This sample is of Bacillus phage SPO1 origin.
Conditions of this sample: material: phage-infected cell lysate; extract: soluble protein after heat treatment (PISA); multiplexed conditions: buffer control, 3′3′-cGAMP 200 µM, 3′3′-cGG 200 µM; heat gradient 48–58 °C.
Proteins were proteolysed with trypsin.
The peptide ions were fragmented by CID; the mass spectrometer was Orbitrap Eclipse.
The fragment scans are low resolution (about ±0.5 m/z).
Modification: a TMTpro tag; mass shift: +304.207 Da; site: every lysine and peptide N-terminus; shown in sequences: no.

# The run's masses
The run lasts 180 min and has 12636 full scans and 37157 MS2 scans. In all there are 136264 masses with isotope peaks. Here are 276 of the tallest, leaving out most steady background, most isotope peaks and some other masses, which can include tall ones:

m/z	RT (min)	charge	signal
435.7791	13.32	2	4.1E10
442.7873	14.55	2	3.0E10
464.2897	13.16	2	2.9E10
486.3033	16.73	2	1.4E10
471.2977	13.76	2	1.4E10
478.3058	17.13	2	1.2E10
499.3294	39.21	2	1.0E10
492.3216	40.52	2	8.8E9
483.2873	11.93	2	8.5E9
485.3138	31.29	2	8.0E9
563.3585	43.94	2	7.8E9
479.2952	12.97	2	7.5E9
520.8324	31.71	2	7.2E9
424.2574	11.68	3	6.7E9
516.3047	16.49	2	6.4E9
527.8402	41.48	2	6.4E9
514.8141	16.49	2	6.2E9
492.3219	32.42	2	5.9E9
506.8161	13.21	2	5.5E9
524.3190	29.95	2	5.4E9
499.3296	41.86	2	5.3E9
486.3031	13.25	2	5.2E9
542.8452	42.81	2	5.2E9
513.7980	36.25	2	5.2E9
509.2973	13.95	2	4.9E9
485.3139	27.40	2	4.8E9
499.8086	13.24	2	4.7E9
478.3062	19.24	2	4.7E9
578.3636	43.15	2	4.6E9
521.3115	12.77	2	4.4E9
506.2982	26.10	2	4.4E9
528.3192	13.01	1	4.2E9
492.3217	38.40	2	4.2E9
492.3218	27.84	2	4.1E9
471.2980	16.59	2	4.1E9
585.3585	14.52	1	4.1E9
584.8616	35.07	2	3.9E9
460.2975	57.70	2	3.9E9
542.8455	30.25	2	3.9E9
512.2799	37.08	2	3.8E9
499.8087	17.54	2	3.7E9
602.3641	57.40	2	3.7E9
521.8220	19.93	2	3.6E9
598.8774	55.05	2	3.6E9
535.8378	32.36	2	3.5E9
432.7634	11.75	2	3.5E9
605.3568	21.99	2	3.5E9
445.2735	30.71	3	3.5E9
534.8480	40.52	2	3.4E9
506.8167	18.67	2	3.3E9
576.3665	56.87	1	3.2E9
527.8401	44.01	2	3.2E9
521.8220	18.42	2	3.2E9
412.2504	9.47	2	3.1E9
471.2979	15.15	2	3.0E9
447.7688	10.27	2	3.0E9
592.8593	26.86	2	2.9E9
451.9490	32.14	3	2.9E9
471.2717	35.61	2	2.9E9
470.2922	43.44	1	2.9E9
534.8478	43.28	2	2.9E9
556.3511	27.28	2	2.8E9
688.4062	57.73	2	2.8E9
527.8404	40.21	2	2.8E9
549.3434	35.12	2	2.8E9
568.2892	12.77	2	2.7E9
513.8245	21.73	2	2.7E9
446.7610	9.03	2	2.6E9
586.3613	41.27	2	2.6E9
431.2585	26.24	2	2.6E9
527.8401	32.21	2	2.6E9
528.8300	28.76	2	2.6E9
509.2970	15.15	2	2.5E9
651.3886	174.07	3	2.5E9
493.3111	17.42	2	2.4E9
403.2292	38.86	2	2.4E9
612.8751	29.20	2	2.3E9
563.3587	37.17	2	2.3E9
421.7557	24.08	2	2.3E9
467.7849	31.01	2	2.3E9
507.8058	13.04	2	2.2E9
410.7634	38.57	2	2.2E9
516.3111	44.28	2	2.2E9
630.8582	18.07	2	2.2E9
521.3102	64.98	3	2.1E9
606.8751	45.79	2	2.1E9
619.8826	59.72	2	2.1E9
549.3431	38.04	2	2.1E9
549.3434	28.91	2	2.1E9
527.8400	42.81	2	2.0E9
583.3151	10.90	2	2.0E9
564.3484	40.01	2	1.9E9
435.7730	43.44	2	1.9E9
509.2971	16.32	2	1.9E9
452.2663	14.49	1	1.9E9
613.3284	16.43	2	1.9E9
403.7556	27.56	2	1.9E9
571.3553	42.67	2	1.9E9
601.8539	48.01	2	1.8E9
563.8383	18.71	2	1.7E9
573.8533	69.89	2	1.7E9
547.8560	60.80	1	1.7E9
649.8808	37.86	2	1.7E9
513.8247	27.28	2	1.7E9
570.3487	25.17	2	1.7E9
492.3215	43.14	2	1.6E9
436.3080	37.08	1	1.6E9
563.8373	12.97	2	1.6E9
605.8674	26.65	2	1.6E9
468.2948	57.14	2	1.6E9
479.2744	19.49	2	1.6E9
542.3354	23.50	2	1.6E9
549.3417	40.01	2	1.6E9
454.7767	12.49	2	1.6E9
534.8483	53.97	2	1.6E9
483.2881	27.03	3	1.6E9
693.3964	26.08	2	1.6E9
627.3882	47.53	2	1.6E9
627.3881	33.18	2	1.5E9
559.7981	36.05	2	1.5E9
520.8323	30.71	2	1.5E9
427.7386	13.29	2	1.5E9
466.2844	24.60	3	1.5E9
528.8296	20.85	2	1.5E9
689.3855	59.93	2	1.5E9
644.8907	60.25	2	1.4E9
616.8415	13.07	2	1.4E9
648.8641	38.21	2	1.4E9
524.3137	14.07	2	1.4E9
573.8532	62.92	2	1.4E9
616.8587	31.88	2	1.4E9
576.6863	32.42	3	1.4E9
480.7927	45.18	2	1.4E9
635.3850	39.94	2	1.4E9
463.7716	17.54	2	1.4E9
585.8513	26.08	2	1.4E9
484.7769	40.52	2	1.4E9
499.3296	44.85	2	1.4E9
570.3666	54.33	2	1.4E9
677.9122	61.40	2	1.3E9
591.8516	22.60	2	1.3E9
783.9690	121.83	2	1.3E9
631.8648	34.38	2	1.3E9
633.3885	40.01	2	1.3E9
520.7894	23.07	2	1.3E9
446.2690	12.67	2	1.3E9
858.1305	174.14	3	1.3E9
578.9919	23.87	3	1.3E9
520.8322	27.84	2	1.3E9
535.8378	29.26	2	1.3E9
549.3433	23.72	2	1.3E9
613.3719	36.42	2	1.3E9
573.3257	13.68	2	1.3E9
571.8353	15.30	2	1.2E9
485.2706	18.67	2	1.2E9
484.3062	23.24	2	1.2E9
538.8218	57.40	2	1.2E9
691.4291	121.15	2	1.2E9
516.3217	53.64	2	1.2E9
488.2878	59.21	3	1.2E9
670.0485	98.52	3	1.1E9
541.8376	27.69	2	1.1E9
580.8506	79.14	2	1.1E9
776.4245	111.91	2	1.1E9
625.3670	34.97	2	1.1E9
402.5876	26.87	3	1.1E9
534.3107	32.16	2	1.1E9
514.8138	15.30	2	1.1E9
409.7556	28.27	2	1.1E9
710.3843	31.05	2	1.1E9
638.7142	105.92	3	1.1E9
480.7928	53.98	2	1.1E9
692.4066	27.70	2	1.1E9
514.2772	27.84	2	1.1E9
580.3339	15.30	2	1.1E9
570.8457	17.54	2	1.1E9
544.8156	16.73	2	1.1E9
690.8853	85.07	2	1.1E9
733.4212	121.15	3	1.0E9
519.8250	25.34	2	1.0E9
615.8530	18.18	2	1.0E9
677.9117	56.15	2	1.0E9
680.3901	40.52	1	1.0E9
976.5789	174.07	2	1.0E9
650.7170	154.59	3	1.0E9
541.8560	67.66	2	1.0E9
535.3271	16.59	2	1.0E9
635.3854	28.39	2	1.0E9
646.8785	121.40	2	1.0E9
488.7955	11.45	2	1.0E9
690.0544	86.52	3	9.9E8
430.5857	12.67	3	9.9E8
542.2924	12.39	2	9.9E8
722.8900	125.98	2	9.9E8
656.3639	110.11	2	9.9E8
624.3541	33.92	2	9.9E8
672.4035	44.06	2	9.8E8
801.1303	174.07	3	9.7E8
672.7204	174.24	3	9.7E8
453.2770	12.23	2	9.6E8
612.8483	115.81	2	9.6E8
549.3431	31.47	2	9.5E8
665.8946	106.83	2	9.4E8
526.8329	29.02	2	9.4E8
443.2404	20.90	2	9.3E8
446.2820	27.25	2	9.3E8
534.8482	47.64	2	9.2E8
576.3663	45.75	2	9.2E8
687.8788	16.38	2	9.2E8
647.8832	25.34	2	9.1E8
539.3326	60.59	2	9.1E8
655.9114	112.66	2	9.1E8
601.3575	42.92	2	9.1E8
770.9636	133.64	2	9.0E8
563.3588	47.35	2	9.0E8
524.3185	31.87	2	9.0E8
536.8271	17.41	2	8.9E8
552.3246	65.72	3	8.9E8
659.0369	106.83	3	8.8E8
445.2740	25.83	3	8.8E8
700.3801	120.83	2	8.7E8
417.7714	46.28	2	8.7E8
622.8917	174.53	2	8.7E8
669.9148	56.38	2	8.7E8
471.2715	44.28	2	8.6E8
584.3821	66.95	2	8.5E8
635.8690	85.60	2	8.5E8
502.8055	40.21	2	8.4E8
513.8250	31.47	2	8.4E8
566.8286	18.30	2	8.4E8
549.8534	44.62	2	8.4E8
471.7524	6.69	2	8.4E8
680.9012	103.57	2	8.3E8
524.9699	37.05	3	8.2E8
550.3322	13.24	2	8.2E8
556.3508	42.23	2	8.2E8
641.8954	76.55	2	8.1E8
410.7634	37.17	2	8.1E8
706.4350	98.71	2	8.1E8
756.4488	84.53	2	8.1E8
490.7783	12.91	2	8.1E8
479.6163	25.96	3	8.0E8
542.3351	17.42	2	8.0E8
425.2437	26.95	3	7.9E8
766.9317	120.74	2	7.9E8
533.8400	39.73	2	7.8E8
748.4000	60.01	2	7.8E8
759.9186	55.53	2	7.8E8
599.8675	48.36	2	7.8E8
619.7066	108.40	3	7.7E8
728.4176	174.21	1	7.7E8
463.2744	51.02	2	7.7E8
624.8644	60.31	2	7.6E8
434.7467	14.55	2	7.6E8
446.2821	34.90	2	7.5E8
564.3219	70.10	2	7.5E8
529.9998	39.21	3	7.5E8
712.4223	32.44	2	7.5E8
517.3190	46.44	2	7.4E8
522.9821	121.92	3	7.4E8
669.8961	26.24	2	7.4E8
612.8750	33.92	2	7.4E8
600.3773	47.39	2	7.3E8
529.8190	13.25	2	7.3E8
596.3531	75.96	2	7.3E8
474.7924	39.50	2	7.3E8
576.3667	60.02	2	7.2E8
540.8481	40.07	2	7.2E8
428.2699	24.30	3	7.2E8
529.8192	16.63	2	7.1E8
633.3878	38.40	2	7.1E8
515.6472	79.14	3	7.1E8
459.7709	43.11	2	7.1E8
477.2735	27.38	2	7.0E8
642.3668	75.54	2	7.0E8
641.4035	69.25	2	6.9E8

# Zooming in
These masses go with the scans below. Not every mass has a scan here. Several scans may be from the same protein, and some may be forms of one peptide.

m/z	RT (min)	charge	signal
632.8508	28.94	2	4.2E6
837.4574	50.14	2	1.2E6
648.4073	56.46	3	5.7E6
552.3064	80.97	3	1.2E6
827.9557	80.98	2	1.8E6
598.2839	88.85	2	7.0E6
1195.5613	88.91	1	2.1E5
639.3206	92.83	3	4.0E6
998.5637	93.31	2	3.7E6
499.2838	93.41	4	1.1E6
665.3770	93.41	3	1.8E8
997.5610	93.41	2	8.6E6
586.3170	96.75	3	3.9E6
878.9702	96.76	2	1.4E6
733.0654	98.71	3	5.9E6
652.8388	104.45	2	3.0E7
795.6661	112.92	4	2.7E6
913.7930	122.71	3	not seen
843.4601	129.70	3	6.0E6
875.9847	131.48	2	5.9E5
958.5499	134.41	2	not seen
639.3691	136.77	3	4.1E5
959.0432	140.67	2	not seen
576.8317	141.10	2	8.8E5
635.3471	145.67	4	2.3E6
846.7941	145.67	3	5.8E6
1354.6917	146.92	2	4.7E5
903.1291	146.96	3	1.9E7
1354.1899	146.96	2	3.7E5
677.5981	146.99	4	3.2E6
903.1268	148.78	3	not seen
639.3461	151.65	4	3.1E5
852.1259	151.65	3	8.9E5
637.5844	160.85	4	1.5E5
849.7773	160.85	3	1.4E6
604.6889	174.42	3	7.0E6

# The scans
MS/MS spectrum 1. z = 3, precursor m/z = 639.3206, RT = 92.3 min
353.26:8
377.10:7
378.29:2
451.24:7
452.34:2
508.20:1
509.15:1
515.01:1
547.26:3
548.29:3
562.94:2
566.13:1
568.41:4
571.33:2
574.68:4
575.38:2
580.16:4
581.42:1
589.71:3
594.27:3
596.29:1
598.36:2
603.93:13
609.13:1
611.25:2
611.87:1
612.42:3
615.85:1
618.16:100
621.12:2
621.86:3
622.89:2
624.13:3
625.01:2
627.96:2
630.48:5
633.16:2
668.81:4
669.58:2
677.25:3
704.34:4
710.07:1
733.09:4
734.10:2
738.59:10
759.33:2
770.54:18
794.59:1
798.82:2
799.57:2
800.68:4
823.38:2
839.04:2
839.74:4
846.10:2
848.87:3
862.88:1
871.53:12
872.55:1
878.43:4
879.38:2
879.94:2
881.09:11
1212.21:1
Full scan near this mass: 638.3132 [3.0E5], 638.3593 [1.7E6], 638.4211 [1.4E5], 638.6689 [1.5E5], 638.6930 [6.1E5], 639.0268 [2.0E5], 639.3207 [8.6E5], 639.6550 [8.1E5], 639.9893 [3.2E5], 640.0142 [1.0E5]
Top candidate: REDM[+15.9949]LQLFADSDR, 0.98
Peak annotations: 353.26 b3++ | 377.10 y3 | 378.29 y3 isotope | 547.26 b6++ | 603.93 b7++ | 770.54 b10++ | 871.53 b12++

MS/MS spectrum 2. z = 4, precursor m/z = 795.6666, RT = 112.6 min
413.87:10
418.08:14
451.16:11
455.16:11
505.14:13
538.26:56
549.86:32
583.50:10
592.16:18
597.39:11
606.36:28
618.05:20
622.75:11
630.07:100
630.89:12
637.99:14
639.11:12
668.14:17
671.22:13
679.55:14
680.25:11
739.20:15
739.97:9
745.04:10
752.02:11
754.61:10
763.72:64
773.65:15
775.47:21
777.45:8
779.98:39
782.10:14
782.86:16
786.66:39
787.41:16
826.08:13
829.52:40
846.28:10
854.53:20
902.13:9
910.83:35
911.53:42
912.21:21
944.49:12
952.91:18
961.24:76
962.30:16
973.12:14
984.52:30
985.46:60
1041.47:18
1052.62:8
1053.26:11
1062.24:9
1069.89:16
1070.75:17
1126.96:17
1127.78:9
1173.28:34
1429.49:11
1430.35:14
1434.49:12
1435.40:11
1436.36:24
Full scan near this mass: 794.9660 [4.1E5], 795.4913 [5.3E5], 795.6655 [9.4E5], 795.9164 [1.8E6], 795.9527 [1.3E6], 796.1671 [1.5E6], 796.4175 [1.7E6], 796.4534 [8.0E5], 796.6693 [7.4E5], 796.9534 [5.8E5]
Top candidate: HLLGTTNGLM[+15.9949]NDDSDSIRPEEIK, 0.99
Peak annotations: 413.87 b5++ | 451.16 y1 | 538.26 y6++ | 549.86 b8++ | 606.36 b9++ | 752.02 y17+++ | 754.61 b18+++ | 854.53 y12++ | 910.83 b22+++ | 911.53 y13++ | 952.91 b15++ | 985.46 y14++ | 1041.47 y15++ or b7 | 1053.26 b17++ | 1069.89 y16++ | 1126.96 y17++

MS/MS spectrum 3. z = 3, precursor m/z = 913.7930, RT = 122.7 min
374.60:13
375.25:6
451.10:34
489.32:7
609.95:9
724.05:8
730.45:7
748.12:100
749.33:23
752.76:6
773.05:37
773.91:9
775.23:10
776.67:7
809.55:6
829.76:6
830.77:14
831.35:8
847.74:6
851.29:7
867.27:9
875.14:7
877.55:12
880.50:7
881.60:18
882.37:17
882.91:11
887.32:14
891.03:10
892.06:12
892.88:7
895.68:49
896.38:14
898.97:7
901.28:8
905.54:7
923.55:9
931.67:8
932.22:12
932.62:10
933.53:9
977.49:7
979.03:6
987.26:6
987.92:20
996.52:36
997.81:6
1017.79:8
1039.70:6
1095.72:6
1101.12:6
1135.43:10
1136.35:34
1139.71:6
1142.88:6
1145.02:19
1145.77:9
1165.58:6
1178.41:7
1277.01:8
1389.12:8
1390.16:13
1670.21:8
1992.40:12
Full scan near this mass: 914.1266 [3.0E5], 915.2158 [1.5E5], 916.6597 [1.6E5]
Top candidate: SW[+31.9898]YPYDQLDEETQPTVK, 0.40
Peak annotations: 374.60 y4++ | 451.10 y1 | 489.32 y6++ | 609.95 b2 | 748.12 y4 | 752.76 b9++ | 773.05 b3 | 773.91 b3 isotope | 881.60 b11++ | 932.22 b12++ | 977.49 y6 | 987.26 b13-H2O++ | 996.52 b13++ | 1136.35 b16-H2O++ | 1145.02 b16++

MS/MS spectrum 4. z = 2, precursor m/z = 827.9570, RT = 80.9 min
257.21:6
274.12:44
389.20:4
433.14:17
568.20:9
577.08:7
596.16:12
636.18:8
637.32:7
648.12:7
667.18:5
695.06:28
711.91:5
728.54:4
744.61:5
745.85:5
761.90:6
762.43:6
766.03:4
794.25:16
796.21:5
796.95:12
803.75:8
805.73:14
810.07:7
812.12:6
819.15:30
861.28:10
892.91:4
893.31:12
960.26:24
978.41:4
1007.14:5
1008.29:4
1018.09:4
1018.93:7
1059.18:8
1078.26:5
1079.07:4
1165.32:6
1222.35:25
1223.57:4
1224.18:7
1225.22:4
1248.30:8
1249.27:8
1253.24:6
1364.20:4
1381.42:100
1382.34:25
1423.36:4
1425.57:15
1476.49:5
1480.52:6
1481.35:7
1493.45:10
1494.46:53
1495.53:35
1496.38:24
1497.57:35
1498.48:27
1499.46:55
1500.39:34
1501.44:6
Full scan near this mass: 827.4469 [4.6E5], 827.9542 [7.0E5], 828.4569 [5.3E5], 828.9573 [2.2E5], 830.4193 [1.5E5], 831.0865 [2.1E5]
Top candidate: QYVVVNASTDVR, 0.99
Peak annotations: 274.12 y2 | 389.20 y3 | 433.14 b1 | 568.20 a2 | 577.08 y5 | 596.16 b2 | 648.12 y6 | 667.18 a3 | 695.06 b3 | 794.25 b4 | 819.15 precursor-H2O++ | 861.28 y8 | 893.31 b5 | 960.26 y9 | 1059.18 y10 | 1078.26 b7 | 1079.07 b7 isotope | 1165.32 b8 | 1222.35 y11 | 1249.27 b9-NH3 | 1381.42 b10 | 1382.34 b10 isotope | 1480.52 b11

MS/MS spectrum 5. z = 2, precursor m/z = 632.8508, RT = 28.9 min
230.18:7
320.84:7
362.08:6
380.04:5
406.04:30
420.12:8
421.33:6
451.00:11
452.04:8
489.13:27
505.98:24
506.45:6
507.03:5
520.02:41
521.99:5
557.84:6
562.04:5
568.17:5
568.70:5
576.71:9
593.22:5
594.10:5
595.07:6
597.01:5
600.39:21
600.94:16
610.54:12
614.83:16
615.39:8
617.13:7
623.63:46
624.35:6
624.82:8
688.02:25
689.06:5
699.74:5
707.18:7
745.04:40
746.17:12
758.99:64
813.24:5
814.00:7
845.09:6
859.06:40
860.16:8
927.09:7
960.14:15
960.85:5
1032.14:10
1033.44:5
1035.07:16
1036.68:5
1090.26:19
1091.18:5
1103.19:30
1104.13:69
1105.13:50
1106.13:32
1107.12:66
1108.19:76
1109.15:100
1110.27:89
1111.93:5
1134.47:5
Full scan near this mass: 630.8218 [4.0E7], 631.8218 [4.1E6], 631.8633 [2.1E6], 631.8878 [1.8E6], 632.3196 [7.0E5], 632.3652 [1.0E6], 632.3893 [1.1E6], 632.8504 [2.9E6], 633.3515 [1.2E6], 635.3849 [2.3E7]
Top candidate: TNPAAPAYR, 0.85
Peak annotations: 320.84 y2-NH3 | 406.04 b1 | 505.98 y4 | 520.02 b2 | 617.13 b3 | 623.63 precursor-H2O++ | 688.02 b4 | 689.06 b4 isotope | 745.04 y7 | 746.17 y7 isotope | 758.99 b5 | 859.06 y8 | 860.16 y8 isotope | 927.09 b7 | 1090.26 b8 | 1091.18 b8 isotope

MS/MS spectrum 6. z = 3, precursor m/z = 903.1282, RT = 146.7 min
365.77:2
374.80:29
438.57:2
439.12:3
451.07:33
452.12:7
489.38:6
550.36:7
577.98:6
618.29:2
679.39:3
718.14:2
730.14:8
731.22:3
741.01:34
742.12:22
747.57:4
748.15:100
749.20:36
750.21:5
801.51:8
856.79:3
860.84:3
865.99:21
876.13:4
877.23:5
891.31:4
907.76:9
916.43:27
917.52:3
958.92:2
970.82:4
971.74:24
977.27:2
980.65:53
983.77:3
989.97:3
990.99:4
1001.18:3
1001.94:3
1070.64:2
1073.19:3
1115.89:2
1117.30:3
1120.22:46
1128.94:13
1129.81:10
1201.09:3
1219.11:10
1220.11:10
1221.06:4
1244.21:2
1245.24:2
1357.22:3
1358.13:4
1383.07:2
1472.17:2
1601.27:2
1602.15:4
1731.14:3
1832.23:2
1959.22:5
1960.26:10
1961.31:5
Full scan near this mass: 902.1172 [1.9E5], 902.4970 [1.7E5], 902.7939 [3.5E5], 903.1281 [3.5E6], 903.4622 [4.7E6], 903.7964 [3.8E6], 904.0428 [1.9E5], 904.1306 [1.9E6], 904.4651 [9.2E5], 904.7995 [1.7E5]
Top candidate: SWYPYDQLDEETQPTVK, 0.99
Peak annotations: 374.80 y4++ | 438.57 y5++ | 451.07 y1 | 452.12 y1 isotope | 577.98 b2 | 618.29 y8++ | 679.39 b8++ | 730.14 y4-H2O | 741.01 b3 | 748.15 y4 | 749.20 y4 isotope | 856.79 b11-H2O++ | 865.99 b11++ | 876.13 y5 | 907.76 b12-H2O++ or b12-NH3++ | 916.43 b12++ | 971.74 b13-H2O++ or b13-NH3++ | 977.27 y6 | 980.65 b13++ | 983.77 y14++ | 1001.18 b5 | 1120.22 b16-H2O++ | 1128.94 b16++ | 1244.21 b7

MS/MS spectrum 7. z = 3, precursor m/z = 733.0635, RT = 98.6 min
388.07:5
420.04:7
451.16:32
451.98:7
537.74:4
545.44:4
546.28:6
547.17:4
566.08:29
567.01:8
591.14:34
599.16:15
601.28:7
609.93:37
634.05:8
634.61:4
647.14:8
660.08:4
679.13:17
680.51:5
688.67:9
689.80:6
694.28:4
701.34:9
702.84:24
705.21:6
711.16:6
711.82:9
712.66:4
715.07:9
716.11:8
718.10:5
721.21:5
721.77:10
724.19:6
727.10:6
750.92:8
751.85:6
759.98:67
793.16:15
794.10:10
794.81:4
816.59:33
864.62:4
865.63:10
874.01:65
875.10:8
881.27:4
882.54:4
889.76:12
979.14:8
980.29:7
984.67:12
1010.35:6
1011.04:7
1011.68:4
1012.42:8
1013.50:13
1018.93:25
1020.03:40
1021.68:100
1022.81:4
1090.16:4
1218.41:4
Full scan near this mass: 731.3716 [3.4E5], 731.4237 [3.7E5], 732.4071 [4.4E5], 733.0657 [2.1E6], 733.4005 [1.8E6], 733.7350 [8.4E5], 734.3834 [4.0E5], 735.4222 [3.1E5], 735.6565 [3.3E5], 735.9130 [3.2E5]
Top candidate: DRSEIANQWNLDK, 0.99
Peak annotations: 420.04 b1 | 451.16 y1 | 451.98 y1 isotope | 566.08 y2 | 567.01 y2 isotope | 609.93 b8++ | 647.14 y8++ | 679.13 y3 | 702.84 b9++ | 759.98 b10++ | 793.16 y4 | 816.59 b11++ | 874.01 b12++ | 889.76 y12++ | 1218.41 b8

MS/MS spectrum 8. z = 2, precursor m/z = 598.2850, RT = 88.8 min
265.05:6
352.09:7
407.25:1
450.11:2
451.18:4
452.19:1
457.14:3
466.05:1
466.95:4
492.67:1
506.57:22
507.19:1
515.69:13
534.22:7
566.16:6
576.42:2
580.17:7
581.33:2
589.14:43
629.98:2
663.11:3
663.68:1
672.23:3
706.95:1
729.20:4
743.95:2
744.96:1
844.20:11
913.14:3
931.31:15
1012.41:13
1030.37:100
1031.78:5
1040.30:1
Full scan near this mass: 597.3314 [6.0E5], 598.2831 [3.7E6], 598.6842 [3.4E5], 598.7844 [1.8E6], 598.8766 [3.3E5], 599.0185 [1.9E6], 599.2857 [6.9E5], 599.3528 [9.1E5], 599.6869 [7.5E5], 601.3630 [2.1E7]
Top candidate: FNYDSVM[+15.9949], 0.99
Peak annotations: 265.05 y2 | 352.09 y3 | 466.95 y4 | 566.16 b2 | 589.14 precursor-H2O++ | 729.20 b3 | 743.95 y6 | 744.96 y6 isotope | 844.20 b4 | 913.14 b5-H2O | 931.31 b5 | 1012.41 b6-H2O | 1030.37 b6

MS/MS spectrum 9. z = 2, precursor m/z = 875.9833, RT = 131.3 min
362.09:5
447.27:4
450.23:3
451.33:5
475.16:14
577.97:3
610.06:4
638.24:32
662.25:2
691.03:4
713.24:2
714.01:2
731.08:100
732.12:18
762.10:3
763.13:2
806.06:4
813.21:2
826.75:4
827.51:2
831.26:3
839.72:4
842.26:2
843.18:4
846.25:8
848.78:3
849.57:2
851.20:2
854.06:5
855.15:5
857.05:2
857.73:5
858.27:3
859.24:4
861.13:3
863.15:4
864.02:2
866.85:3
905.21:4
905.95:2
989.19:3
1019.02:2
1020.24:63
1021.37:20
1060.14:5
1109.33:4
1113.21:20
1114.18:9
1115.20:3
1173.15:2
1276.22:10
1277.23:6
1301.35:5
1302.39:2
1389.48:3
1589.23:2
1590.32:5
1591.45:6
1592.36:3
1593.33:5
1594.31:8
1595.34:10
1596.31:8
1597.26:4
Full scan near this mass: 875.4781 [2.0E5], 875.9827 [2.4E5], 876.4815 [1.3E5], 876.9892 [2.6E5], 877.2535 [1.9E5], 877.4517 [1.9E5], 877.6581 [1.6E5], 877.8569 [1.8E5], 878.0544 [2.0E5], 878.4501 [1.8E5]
Top candidate: GIYPAVDPLASTSR, 0.99
Peak annotations: 362.09 b1 | 475.16 b2 | 610.06 a3 | 638.24 b3 | 713.24 y7-H2O | 731.08 y7 | 732.12 y7 isotope | 806.06 b5 | 846.25 y8 | 866.85 precursor-H2O++ | 905.21 b6 | 1020.24 b7 | 1021.37 b7 isotope | 1113.21 y11 | 1114.18 y11 isotope | 1276.22 y12 | 1277.23 y12 isotope | 1301.35 b10 | 1302.39 b10 isotope | 1389.48 y13

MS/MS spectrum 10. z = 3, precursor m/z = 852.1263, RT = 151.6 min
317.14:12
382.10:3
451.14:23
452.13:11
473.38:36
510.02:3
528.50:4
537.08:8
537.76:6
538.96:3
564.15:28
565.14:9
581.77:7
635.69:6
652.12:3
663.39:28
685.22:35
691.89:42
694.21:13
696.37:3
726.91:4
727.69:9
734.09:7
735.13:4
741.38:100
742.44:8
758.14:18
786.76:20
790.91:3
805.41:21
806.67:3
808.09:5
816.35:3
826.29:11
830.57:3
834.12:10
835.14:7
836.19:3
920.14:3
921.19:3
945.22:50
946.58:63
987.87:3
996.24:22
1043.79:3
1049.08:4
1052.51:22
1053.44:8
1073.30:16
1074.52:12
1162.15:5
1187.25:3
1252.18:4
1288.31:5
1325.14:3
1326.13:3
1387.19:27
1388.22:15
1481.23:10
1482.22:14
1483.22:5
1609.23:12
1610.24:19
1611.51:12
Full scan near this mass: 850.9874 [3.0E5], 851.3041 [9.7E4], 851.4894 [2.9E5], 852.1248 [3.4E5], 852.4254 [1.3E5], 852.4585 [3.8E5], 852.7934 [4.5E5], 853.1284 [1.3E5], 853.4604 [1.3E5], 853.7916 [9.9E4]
Top candidate: SDNIGEEIM[+31.9898]GVQPNAVLK, 0.85
Peak annotations: 451.14 y1 | 473.38 y6++ | 537.08 y7++ | 564.15 y2 | 565.14 y2 isotope | 663.39 y3 or b9++ | 691.89 b10++ | 741.38 b11++ | 805.41 b12++ | 920.14 b6 | 945.22 y6 | 946.58 b15++ | 996.24 b16++ | 1052.51 b17++

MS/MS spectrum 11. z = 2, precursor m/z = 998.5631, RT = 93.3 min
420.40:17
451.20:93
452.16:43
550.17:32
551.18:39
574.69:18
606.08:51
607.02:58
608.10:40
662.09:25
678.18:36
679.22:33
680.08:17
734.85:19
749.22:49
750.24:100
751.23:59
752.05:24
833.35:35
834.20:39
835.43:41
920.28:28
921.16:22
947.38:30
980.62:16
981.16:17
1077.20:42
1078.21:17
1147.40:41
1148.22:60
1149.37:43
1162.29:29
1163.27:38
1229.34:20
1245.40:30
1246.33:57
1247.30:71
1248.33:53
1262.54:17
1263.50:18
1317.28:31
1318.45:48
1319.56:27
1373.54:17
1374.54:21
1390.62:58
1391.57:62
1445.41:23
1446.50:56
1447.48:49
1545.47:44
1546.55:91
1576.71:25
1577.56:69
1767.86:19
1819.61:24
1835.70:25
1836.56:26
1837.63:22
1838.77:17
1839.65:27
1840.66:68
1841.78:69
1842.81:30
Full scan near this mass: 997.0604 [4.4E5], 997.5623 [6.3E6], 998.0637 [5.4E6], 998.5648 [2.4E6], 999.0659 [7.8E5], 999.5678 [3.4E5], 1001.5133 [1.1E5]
Top candidate: DADQVNQ[+0.9840]AVAQVK isolated at M+1, 0.40; DADQVNQAVAQVK isolated at M+2, 0.35; DADQVN[+0.9840]QAVAQVK isolated at M+1, 0.05; DADQVNQAVAQ[+0.9840]VK isolated at M+1, 0.05
The extra dalton could be deamidation or an isotope peak.
Peak annotations (top candidate): 451.20 y1 | 550.17 y2 | 606.08 b3 | 678.18 y3 | 749.22 y4 | 833.35 b5 | 947.38 b6 | 1147.40 b8 | 1162.29 y8 | 1229.34 b9-NH3 | 1246.33 b9 | 1317.28 b10 | 1445.41 b11

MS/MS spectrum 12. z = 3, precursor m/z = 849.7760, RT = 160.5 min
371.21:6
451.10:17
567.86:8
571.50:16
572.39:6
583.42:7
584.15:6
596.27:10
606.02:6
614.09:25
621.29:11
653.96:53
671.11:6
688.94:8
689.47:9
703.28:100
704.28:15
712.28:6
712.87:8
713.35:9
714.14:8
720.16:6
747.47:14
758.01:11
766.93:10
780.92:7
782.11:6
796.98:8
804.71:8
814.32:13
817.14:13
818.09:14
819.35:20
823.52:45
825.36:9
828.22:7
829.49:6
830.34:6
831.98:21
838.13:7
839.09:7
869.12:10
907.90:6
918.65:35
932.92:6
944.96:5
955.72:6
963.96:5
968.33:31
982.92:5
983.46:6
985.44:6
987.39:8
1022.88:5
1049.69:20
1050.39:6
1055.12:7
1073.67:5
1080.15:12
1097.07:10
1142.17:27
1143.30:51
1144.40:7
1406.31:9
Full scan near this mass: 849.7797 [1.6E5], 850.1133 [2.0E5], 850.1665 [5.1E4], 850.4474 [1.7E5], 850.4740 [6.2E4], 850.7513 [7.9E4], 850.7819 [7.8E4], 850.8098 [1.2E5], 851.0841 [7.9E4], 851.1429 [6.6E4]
Top candidate: EHVAFVM[+15.9949]GDVPFGEEPVLVR, 0.99
Peak annotations: 371.21 b4++ | 567.86 b7++ | 571.50 b2 | 572.39 b2 isotope | 583.42 y5 | 596.27 b8++ | 621.29 y11++ | 653.96 b9++ | 703.28 b10++ | 712.28 y6 | 713.35 a4 | 780.92 y14++ | 823.52 y7-H2O | 825.36 b12++ | 830.34 y15++ | 918.65 b14++ | 982.92 b15++ | 987.39 b6

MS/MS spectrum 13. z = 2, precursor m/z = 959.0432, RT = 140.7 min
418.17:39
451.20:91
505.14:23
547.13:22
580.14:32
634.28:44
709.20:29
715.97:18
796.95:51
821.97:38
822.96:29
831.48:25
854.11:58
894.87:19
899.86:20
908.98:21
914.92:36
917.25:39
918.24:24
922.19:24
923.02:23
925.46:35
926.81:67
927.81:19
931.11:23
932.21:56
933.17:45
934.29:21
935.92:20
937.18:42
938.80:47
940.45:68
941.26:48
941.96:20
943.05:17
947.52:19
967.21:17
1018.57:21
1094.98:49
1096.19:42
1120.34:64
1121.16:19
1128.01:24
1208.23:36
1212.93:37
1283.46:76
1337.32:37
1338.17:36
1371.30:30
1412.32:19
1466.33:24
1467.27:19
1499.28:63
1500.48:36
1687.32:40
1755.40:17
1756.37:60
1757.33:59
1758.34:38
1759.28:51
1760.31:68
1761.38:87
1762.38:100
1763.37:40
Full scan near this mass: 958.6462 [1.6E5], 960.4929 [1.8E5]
Top candidate: LSEYGLQLQ[+0.9840]EK, 0.85; LSEYGLQ[+0.9840]LQEK, 0.10
The peaks do not settle the modification site.
Peak annotations (top candidate): 418.17 b1 | 451.20 y1 | 505.14 b2 | 580.14 y2 | 634.28 b3 | 709.20 y3 | 796.95 b4 | 854.11 b5 | 967.21 b6 | 1120.34 y7 | 1121.16 y7 isotope | 1283.46 y8 | 1337.32 b9 | 1338.17 b9 isotope | 1412.32 y9 | 1466.33 b10 | 1467.27 b10 isotope

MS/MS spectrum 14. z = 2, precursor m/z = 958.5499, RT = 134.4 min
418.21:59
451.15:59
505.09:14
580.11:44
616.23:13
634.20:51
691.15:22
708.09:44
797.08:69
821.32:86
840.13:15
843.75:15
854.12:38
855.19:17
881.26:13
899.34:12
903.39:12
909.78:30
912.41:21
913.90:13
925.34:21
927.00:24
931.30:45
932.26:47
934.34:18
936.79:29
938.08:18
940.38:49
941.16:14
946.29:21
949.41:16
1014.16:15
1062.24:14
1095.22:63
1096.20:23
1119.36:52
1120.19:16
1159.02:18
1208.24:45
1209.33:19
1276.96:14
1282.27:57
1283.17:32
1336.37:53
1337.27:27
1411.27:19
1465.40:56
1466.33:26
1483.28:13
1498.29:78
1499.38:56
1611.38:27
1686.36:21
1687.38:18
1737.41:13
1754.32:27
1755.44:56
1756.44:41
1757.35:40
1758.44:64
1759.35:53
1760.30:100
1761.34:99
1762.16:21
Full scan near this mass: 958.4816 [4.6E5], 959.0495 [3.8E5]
Against scan 13, this peptide measures about 0.99 Da lighter. Shared peaks include that scan's b1, b2, b3, b4, b5, y1 and y2.
Top candidate: LSEYGLQLQEK, 0.99
Peak annotations: 418.21 b1 | 451.15 y1 | 505.09 b2 | 580.11 y2 | 616.23 b3-H2O | 634.20 b3 | 691.15 y3-NH3 | 708.09 y3 | 797.08 b4 | 821.32 y4 | 854.12 b5 | 855.19 b5 isotope | 1062.24 y6 | 1095.22 b7 | 1096.20 b7 isotope | 1119.36 y7 | 1120.19 y7 isotope | 1208.24 b8 | 1209.33 b8 isotope | 1282.27 y8 | 1283.17 y8 isotope | 1336.37 b9 | 1337.27 b9 isotope | 1465.40 b10 | 1466.33 b10 isotope

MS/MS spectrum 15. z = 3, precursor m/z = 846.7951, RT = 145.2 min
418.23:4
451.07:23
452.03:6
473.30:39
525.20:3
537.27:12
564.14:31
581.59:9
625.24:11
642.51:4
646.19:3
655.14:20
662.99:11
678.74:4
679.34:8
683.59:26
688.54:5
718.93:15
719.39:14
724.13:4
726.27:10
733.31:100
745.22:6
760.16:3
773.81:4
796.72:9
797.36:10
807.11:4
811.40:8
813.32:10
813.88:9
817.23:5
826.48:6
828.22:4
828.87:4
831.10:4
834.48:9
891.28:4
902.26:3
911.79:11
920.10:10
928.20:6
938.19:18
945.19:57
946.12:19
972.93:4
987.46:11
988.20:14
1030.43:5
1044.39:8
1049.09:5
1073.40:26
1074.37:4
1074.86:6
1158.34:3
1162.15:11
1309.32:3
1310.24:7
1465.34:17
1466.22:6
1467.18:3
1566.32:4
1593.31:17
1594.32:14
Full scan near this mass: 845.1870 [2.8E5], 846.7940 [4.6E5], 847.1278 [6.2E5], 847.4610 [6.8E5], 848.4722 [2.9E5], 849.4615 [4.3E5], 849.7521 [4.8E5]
Relative to scan 10, the neutral mass is about 15.99 Da lighter. The peaks in common include scan 10's b6, y1, y2, y6, y6++ and y7++. Shifted by that mass, divided by the ion's charge: scan 10's b10++ to 683.59, b11++ to 733.31, b12++ to 797.36, b15++ to 938.19, b16++ to 988.20.
Top candidate: SDNIGEEIM[+15.9949]GVQPNAVLK, 0.99
Peak annotations: 451.07 y1 | 452.03 y1 isotope | 473.30 y6++ | 537.27 y7++ | 564.14 y2 | 581.59 b8++ | 655.14 b9++ | 662.99 y3 | 683.59 b10++ | 688.54 y10++ | 724.13 b11-H2O++ | 733.31 b11++ | 745.22 y11++ | 797.36 b12++ | 831.10 y5-NH3 | 920.10 b6 | 928.20 y6-NH3 | 938.19 b15++ | 945.19 y6 | 946.12 y6 isotope | 988.20 b16++ | 1044.39 b17++ | 1049.09 b7 | 1073.40 y7 | 1074.37 y7 isotope | 1162.15 b8 | 1309.32 b9 | 1465.34 b11 | 1466.22 b11 isotope | 1593.31 b12 | 1594.32 b12 isotope

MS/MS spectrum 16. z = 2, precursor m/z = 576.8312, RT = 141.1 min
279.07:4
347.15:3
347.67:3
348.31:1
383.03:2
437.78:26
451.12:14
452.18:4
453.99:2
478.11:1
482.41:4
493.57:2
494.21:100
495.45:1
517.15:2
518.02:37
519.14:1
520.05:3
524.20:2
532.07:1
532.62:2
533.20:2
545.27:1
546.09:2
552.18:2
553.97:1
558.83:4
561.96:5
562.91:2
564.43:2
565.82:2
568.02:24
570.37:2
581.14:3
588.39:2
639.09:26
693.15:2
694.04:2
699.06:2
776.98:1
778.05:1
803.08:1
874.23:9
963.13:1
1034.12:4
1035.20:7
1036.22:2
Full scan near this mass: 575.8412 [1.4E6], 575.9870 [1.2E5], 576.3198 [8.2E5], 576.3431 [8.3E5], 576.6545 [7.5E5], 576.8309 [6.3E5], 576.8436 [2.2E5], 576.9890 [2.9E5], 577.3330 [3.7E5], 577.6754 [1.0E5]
Top candidate: no peptide assigned

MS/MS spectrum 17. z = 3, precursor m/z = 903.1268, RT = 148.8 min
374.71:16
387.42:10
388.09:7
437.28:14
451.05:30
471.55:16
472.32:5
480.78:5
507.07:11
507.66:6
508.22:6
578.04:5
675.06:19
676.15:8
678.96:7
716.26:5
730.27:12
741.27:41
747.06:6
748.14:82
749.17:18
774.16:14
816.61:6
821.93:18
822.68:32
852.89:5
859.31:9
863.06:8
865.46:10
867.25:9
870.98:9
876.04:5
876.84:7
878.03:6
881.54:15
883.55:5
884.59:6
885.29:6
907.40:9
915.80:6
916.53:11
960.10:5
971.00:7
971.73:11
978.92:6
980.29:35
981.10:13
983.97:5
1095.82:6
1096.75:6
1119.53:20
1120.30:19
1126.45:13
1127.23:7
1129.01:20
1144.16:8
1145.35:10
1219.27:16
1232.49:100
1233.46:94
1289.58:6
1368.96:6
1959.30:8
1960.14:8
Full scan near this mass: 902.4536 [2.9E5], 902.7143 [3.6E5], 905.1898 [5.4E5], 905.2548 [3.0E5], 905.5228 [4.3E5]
Same precursor as scan 6, but 2 min later. The peaks in common include scan 6's b3, b12++, b13++, b16++, y1, y4, y4++ and y14++.
Top candidate: SWYPYDQLDEETQPTVK, 0.90
Peak annotations: 374.71 y4++ | 451.05 y1 | 578.04 b2 | 730.27 y4-H2O | 741.27 b3 | 748.14 y4 | 749.17 y4 isotope | 859.31 y5-NH3 | 865.46 b11++ | 907.40 b12-H2O++ | 916.53 b12++ | 971.73 b13-H2O++ or b13-NH3++ | 980.29 b13++ | 983.97 y14++ | 1129.01 b16++

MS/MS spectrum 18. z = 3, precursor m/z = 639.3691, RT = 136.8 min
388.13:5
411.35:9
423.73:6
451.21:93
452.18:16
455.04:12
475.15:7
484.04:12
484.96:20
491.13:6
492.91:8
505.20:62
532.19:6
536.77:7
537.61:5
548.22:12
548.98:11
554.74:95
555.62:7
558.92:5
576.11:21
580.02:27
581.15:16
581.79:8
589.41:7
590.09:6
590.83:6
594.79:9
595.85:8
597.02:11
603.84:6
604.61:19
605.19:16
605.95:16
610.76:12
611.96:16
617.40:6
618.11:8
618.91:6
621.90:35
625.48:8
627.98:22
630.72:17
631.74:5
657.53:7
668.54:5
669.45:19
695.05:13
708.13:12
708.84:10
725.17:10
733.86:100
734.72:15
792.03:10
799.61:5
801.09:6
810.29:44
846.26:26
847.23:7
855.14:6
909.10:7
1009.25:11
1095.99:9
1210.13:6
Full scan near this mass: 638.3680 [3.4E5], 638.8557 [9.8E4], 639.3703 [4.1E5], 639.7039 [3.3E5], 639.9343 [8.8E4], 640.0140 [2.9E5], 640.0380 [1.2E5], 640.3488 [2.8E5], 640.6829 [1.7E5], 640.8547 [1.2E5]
The same neutral mass as scan 14, at another charge, but 2 min later. Recurring here: that scan's b2, y1, y2 and y3.
Top candidate: LSEYGLQLQEK, 0.99
Peak annotations: 411.35 y4++ | 451.21 y1 | 452.18 y1 isotope | 484.04 b6++ | 505.20 b2 | 548.22 b7++ | 580.02 y2 | 604.61 b8++ | 708.13 y3 | 733.86 b10++

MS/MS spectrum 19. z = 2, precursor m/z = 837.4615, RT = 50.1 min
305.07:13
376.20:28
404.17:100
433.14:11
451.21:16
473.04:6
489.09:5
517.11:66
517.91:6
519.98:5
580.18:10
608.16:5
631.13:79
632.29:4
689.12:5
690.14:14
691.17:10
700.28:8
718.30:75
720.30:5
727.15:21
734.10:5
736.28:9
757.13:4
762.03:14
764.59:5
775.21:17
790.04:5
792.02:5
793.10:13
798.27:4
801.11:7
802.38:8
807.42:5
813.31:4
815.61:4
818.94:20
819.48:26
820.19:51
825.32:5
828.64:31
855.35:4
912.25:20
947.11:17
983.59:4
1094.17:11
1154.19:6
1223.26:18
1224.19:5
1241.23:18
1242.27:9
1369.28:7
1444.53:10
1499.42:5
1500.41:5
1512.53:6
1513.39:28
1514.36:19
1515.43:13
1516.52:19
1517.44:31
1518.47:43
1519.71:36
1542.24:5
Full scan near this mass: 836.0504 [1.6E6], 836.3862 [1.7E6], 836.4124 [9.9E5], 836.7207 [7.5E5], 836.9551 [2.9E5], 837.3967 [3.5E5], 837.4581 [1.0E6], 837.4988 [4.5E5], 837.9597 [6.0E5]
Top candidate: QSGNAGQFEK, 0.90
Peak annotations: 433.14 b1 or y1-H2O | 451.21 y1 | 519.98 b2 | 580.18 y2 | 727.15 y3 | 734.10 a5 | 762.03 b5 | 801.11 b6-H2O | 818.94 b6 | 828.64 precursor-H2O++ | 855.35 y4 | 912.25 y5 | 947.11 b7 | 1094.17 b8 | 1154.19 y8 | 1223.26 b9 | 1224.19 b9 isotope | 1241.23 y9 | 1242.27 y9 isotope

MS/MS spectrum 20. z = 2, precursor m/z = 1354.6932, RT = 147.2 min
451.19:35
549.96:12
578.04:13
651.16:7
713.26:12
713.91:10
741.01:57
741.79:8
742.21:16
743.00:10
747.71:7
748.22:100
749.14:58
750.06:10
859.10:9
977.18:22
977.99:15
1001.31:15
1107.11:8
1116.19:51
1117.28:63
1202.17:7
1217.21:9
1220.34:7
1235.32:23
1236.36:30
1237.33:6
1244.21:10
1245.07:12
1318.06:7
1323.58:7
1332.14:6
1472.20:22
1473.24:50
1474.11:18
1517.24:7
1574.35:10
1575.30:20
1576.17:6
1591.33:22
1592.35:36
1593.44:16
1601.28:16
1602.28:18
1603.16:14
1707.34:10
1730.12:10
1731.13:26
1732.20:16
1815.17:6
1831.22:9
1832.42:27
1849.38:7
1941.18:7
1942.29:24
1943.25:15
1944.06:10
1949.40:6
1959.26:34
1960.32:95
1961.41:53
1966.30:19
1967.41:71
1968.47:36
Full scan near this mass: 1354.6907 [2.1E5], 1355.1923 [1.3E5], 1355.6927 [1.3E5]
Top candidate: SWYPYDQLDEETQPTVK isolated at M+1, 0.99
Peak annotations: 451.19 y1 | 549.96 a2 or y2 | 578.04 b2 | 651.16 y3 | 713.26 a3 | 741.01 b3 | 748.22 y4 | 749.14 y4 isotope | 977.18 y6 | 977.99 y6 isotope | 1001.31 b5 | 1116.19 b6 | 1235.32 y8 | 1244.21 b7

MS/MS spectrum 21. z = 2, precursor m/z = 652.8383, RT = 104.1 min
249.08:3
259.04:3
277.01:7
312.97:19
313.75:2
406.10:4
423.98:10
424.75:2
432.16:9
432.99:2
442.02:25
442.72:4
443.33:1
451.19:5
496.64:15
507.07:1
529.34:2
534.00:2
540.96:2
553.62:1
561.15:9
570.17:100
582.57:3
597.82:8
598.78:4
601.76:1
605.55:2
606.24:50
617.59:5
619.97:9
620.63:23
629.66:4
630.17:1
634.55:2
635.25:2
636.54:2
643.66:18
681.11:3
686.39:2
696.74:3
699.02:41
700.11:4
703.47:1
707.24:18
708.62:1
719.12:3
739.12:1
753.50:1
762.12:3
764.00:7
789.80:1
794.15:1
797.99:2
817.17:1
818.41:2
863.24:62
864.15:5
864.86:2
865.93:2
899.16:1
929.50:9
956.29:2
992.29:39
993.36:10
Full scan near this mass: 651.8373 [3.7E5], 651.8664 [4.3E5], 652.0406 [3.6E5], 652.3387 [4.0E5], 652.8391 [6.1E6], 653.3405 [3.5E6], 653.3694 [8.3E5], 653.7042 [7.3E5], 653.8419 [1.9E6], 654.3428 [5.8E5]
Top candidate: TTVTGVEM[+15.9949]F, 0.99
Peak annotations: 312.97 y2 | 406.10 b1 | 423.98 y3-H2O | 442.02 y3 | 597.82 y5 | 598.78 y5 isotope | 606.24 b3 | 643.66 precursor-H2O++ | 681.11 y6-H2O | 699.02 y6 | 700.11 y6 isotope | 707.24 b4 | 863.24 b6 | 864.15 b6 isotope | 992.29 b7 | 993.36 b7 isotope

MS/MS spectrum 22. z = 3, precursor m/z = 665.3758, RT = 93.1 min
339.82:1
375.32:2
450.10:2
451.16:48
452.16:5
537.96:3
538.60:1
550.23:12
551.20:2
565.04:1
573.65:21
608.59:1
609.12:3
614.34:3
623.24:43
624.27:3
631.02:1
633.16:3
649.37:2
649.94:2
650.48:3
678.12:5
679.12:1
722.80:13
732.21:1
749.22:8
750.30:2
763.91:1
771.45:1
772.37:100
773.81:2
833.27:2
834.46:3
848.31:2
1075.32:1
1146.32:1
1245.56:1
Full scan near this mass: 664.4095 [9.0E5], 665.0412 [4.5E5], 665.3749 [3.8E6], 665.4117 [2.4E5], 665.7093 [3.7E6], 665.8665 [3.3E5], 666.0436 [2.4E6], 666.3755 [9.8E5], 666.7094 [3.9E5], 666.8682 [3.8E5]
Top candidate: DADQVNQAVAQVK, 0.99
Peak annotations: 451.16 y1 | 452.16 y1 isotope | 537.96 b7++ | 550.23 y2 | 551.20 y2 isotope | 573.65 b8++ | 614.34 b9-H2O++ | 623.24 b9++ | 722.80 b11++ | 749.22 y4 | 750.30 y4 isotope | 772.37 b12++ | 833.27 b5 | 848.31 y5 | 1075.32 b7

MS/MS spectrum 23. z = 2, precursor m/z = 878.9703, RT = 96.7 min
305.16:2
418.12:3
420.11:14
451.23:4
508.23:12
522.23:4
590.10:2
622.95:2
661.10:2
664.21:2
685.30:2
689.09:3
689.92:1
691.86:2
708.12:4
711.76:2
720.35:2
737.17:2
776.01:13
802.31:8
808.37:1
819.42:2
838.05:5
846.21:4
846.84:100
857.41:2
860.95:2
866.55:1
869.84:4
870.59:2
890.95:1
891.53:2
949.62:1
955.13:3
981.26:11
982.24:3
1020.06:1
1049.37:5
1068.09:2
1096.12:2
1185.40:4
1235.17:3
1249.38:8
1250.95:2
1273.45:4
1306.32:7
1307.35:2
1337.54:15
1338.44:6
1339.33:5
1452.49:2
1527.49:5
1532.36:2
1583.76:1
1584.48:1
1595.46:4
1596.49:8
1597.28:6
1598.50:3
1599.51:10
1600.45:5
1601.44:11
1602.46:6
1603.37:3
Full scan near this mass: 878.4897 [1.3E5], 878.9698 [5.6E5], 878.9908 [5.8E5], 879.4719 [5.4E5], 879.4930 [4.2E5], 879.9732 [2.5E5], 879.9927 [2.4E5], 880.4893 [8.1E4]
Top candidate: LNEDGSEWAK, 0.99
Peak annotations: 418.12 b1 | 451.23 y1 | 522.23 y2 | 661.10 b3 | 708.12 y3 | 776.01 b4 | 869.84 precursor-H2O++ | 981.26 y6 | 982.24 y6 isotope | 1049.37 b7 | 1235.17 b8 | 1306.32 b9 | 1307.35 b9 isotope

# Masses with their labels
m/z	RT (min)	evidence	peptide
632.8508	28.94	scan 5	TNPAAPAYR
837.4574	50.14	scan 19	QSGNAGQFEK
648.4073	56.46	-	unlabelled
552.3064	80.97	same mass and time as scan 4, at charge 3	QYVVVNASTDVR
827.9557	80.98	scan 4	QYVVVNASTDVR
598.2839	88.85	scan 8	FNYDSVM[+15.9949]
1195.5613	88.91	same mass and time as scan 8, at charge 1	FNYDSVM[+15.9949]
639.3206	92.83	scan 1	REDM[+15.9949]LQLFADSDR
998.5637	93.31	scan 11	DADQVNQ[+0.9840]AVAQVK isolated at M+1 (uncertain)
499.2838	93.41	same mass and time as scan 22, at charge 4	DADQVNQAVAQVK
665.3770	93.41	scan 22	DADQVNQAVAQVK
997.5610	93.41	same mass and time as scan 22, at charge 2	DADQVNQAVAQVK
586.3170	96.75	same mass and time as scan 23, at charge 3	LNEDGSEWAK
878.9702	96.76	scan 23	LNEDGSEWAK
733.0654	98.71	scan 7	DRSEIANQWNLDK
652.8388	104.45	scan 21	TTVTGVEM[+15.9949]F
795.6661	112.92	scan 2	HLLGTTNGLM[+15.9949]NDDSDSIRPEEIK
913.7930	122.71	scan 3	SW[+31.9898]YPYDQLDEETQPTVK (only a guess)
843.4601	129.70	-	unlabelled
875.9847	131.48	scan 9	GIYPAVDPLASTSR
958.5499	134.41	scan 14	LSEYGLQLQEK
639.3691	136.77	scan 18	LSEYGLQLQEK
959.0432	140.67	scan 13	LSEYGLQLQ[+0.9840]EK (site uncertain)
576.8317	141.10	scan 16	unlabelled
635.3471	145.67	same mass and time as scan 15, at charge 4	SDNIGEEIM[+15.9949]GVQPNAVLK
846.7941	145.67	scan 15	SDNIGEEIM[+15.9949]GVQPNAVLK
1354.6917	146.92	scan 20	SWYPYDQLDEETQPTVK isolated at M+1
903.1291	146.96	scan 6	SWYPYDQLDEETQPTVK
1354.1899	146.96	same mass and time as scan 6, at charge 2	SWYPYDQLDEETQPTVK
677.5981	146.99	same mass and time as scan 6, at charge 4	SWYPYDQLDEETQPTVK
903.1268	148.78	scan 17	SWYPYDQLDEETQPTVK
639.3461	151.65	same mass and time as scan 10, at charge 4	SDNIGEEIM[+31.9898]GVQPNAVLK
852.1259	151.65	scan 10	SDNIGEEIM[+31.9898]GVQPNAVLK
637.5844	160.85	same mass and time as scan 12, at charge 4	EHVAFVM[+15.9949]GDVPFGEEPVLVR
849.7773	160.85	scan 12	EHVAFVM[+15.9949]GDVPFGEEPVLVR
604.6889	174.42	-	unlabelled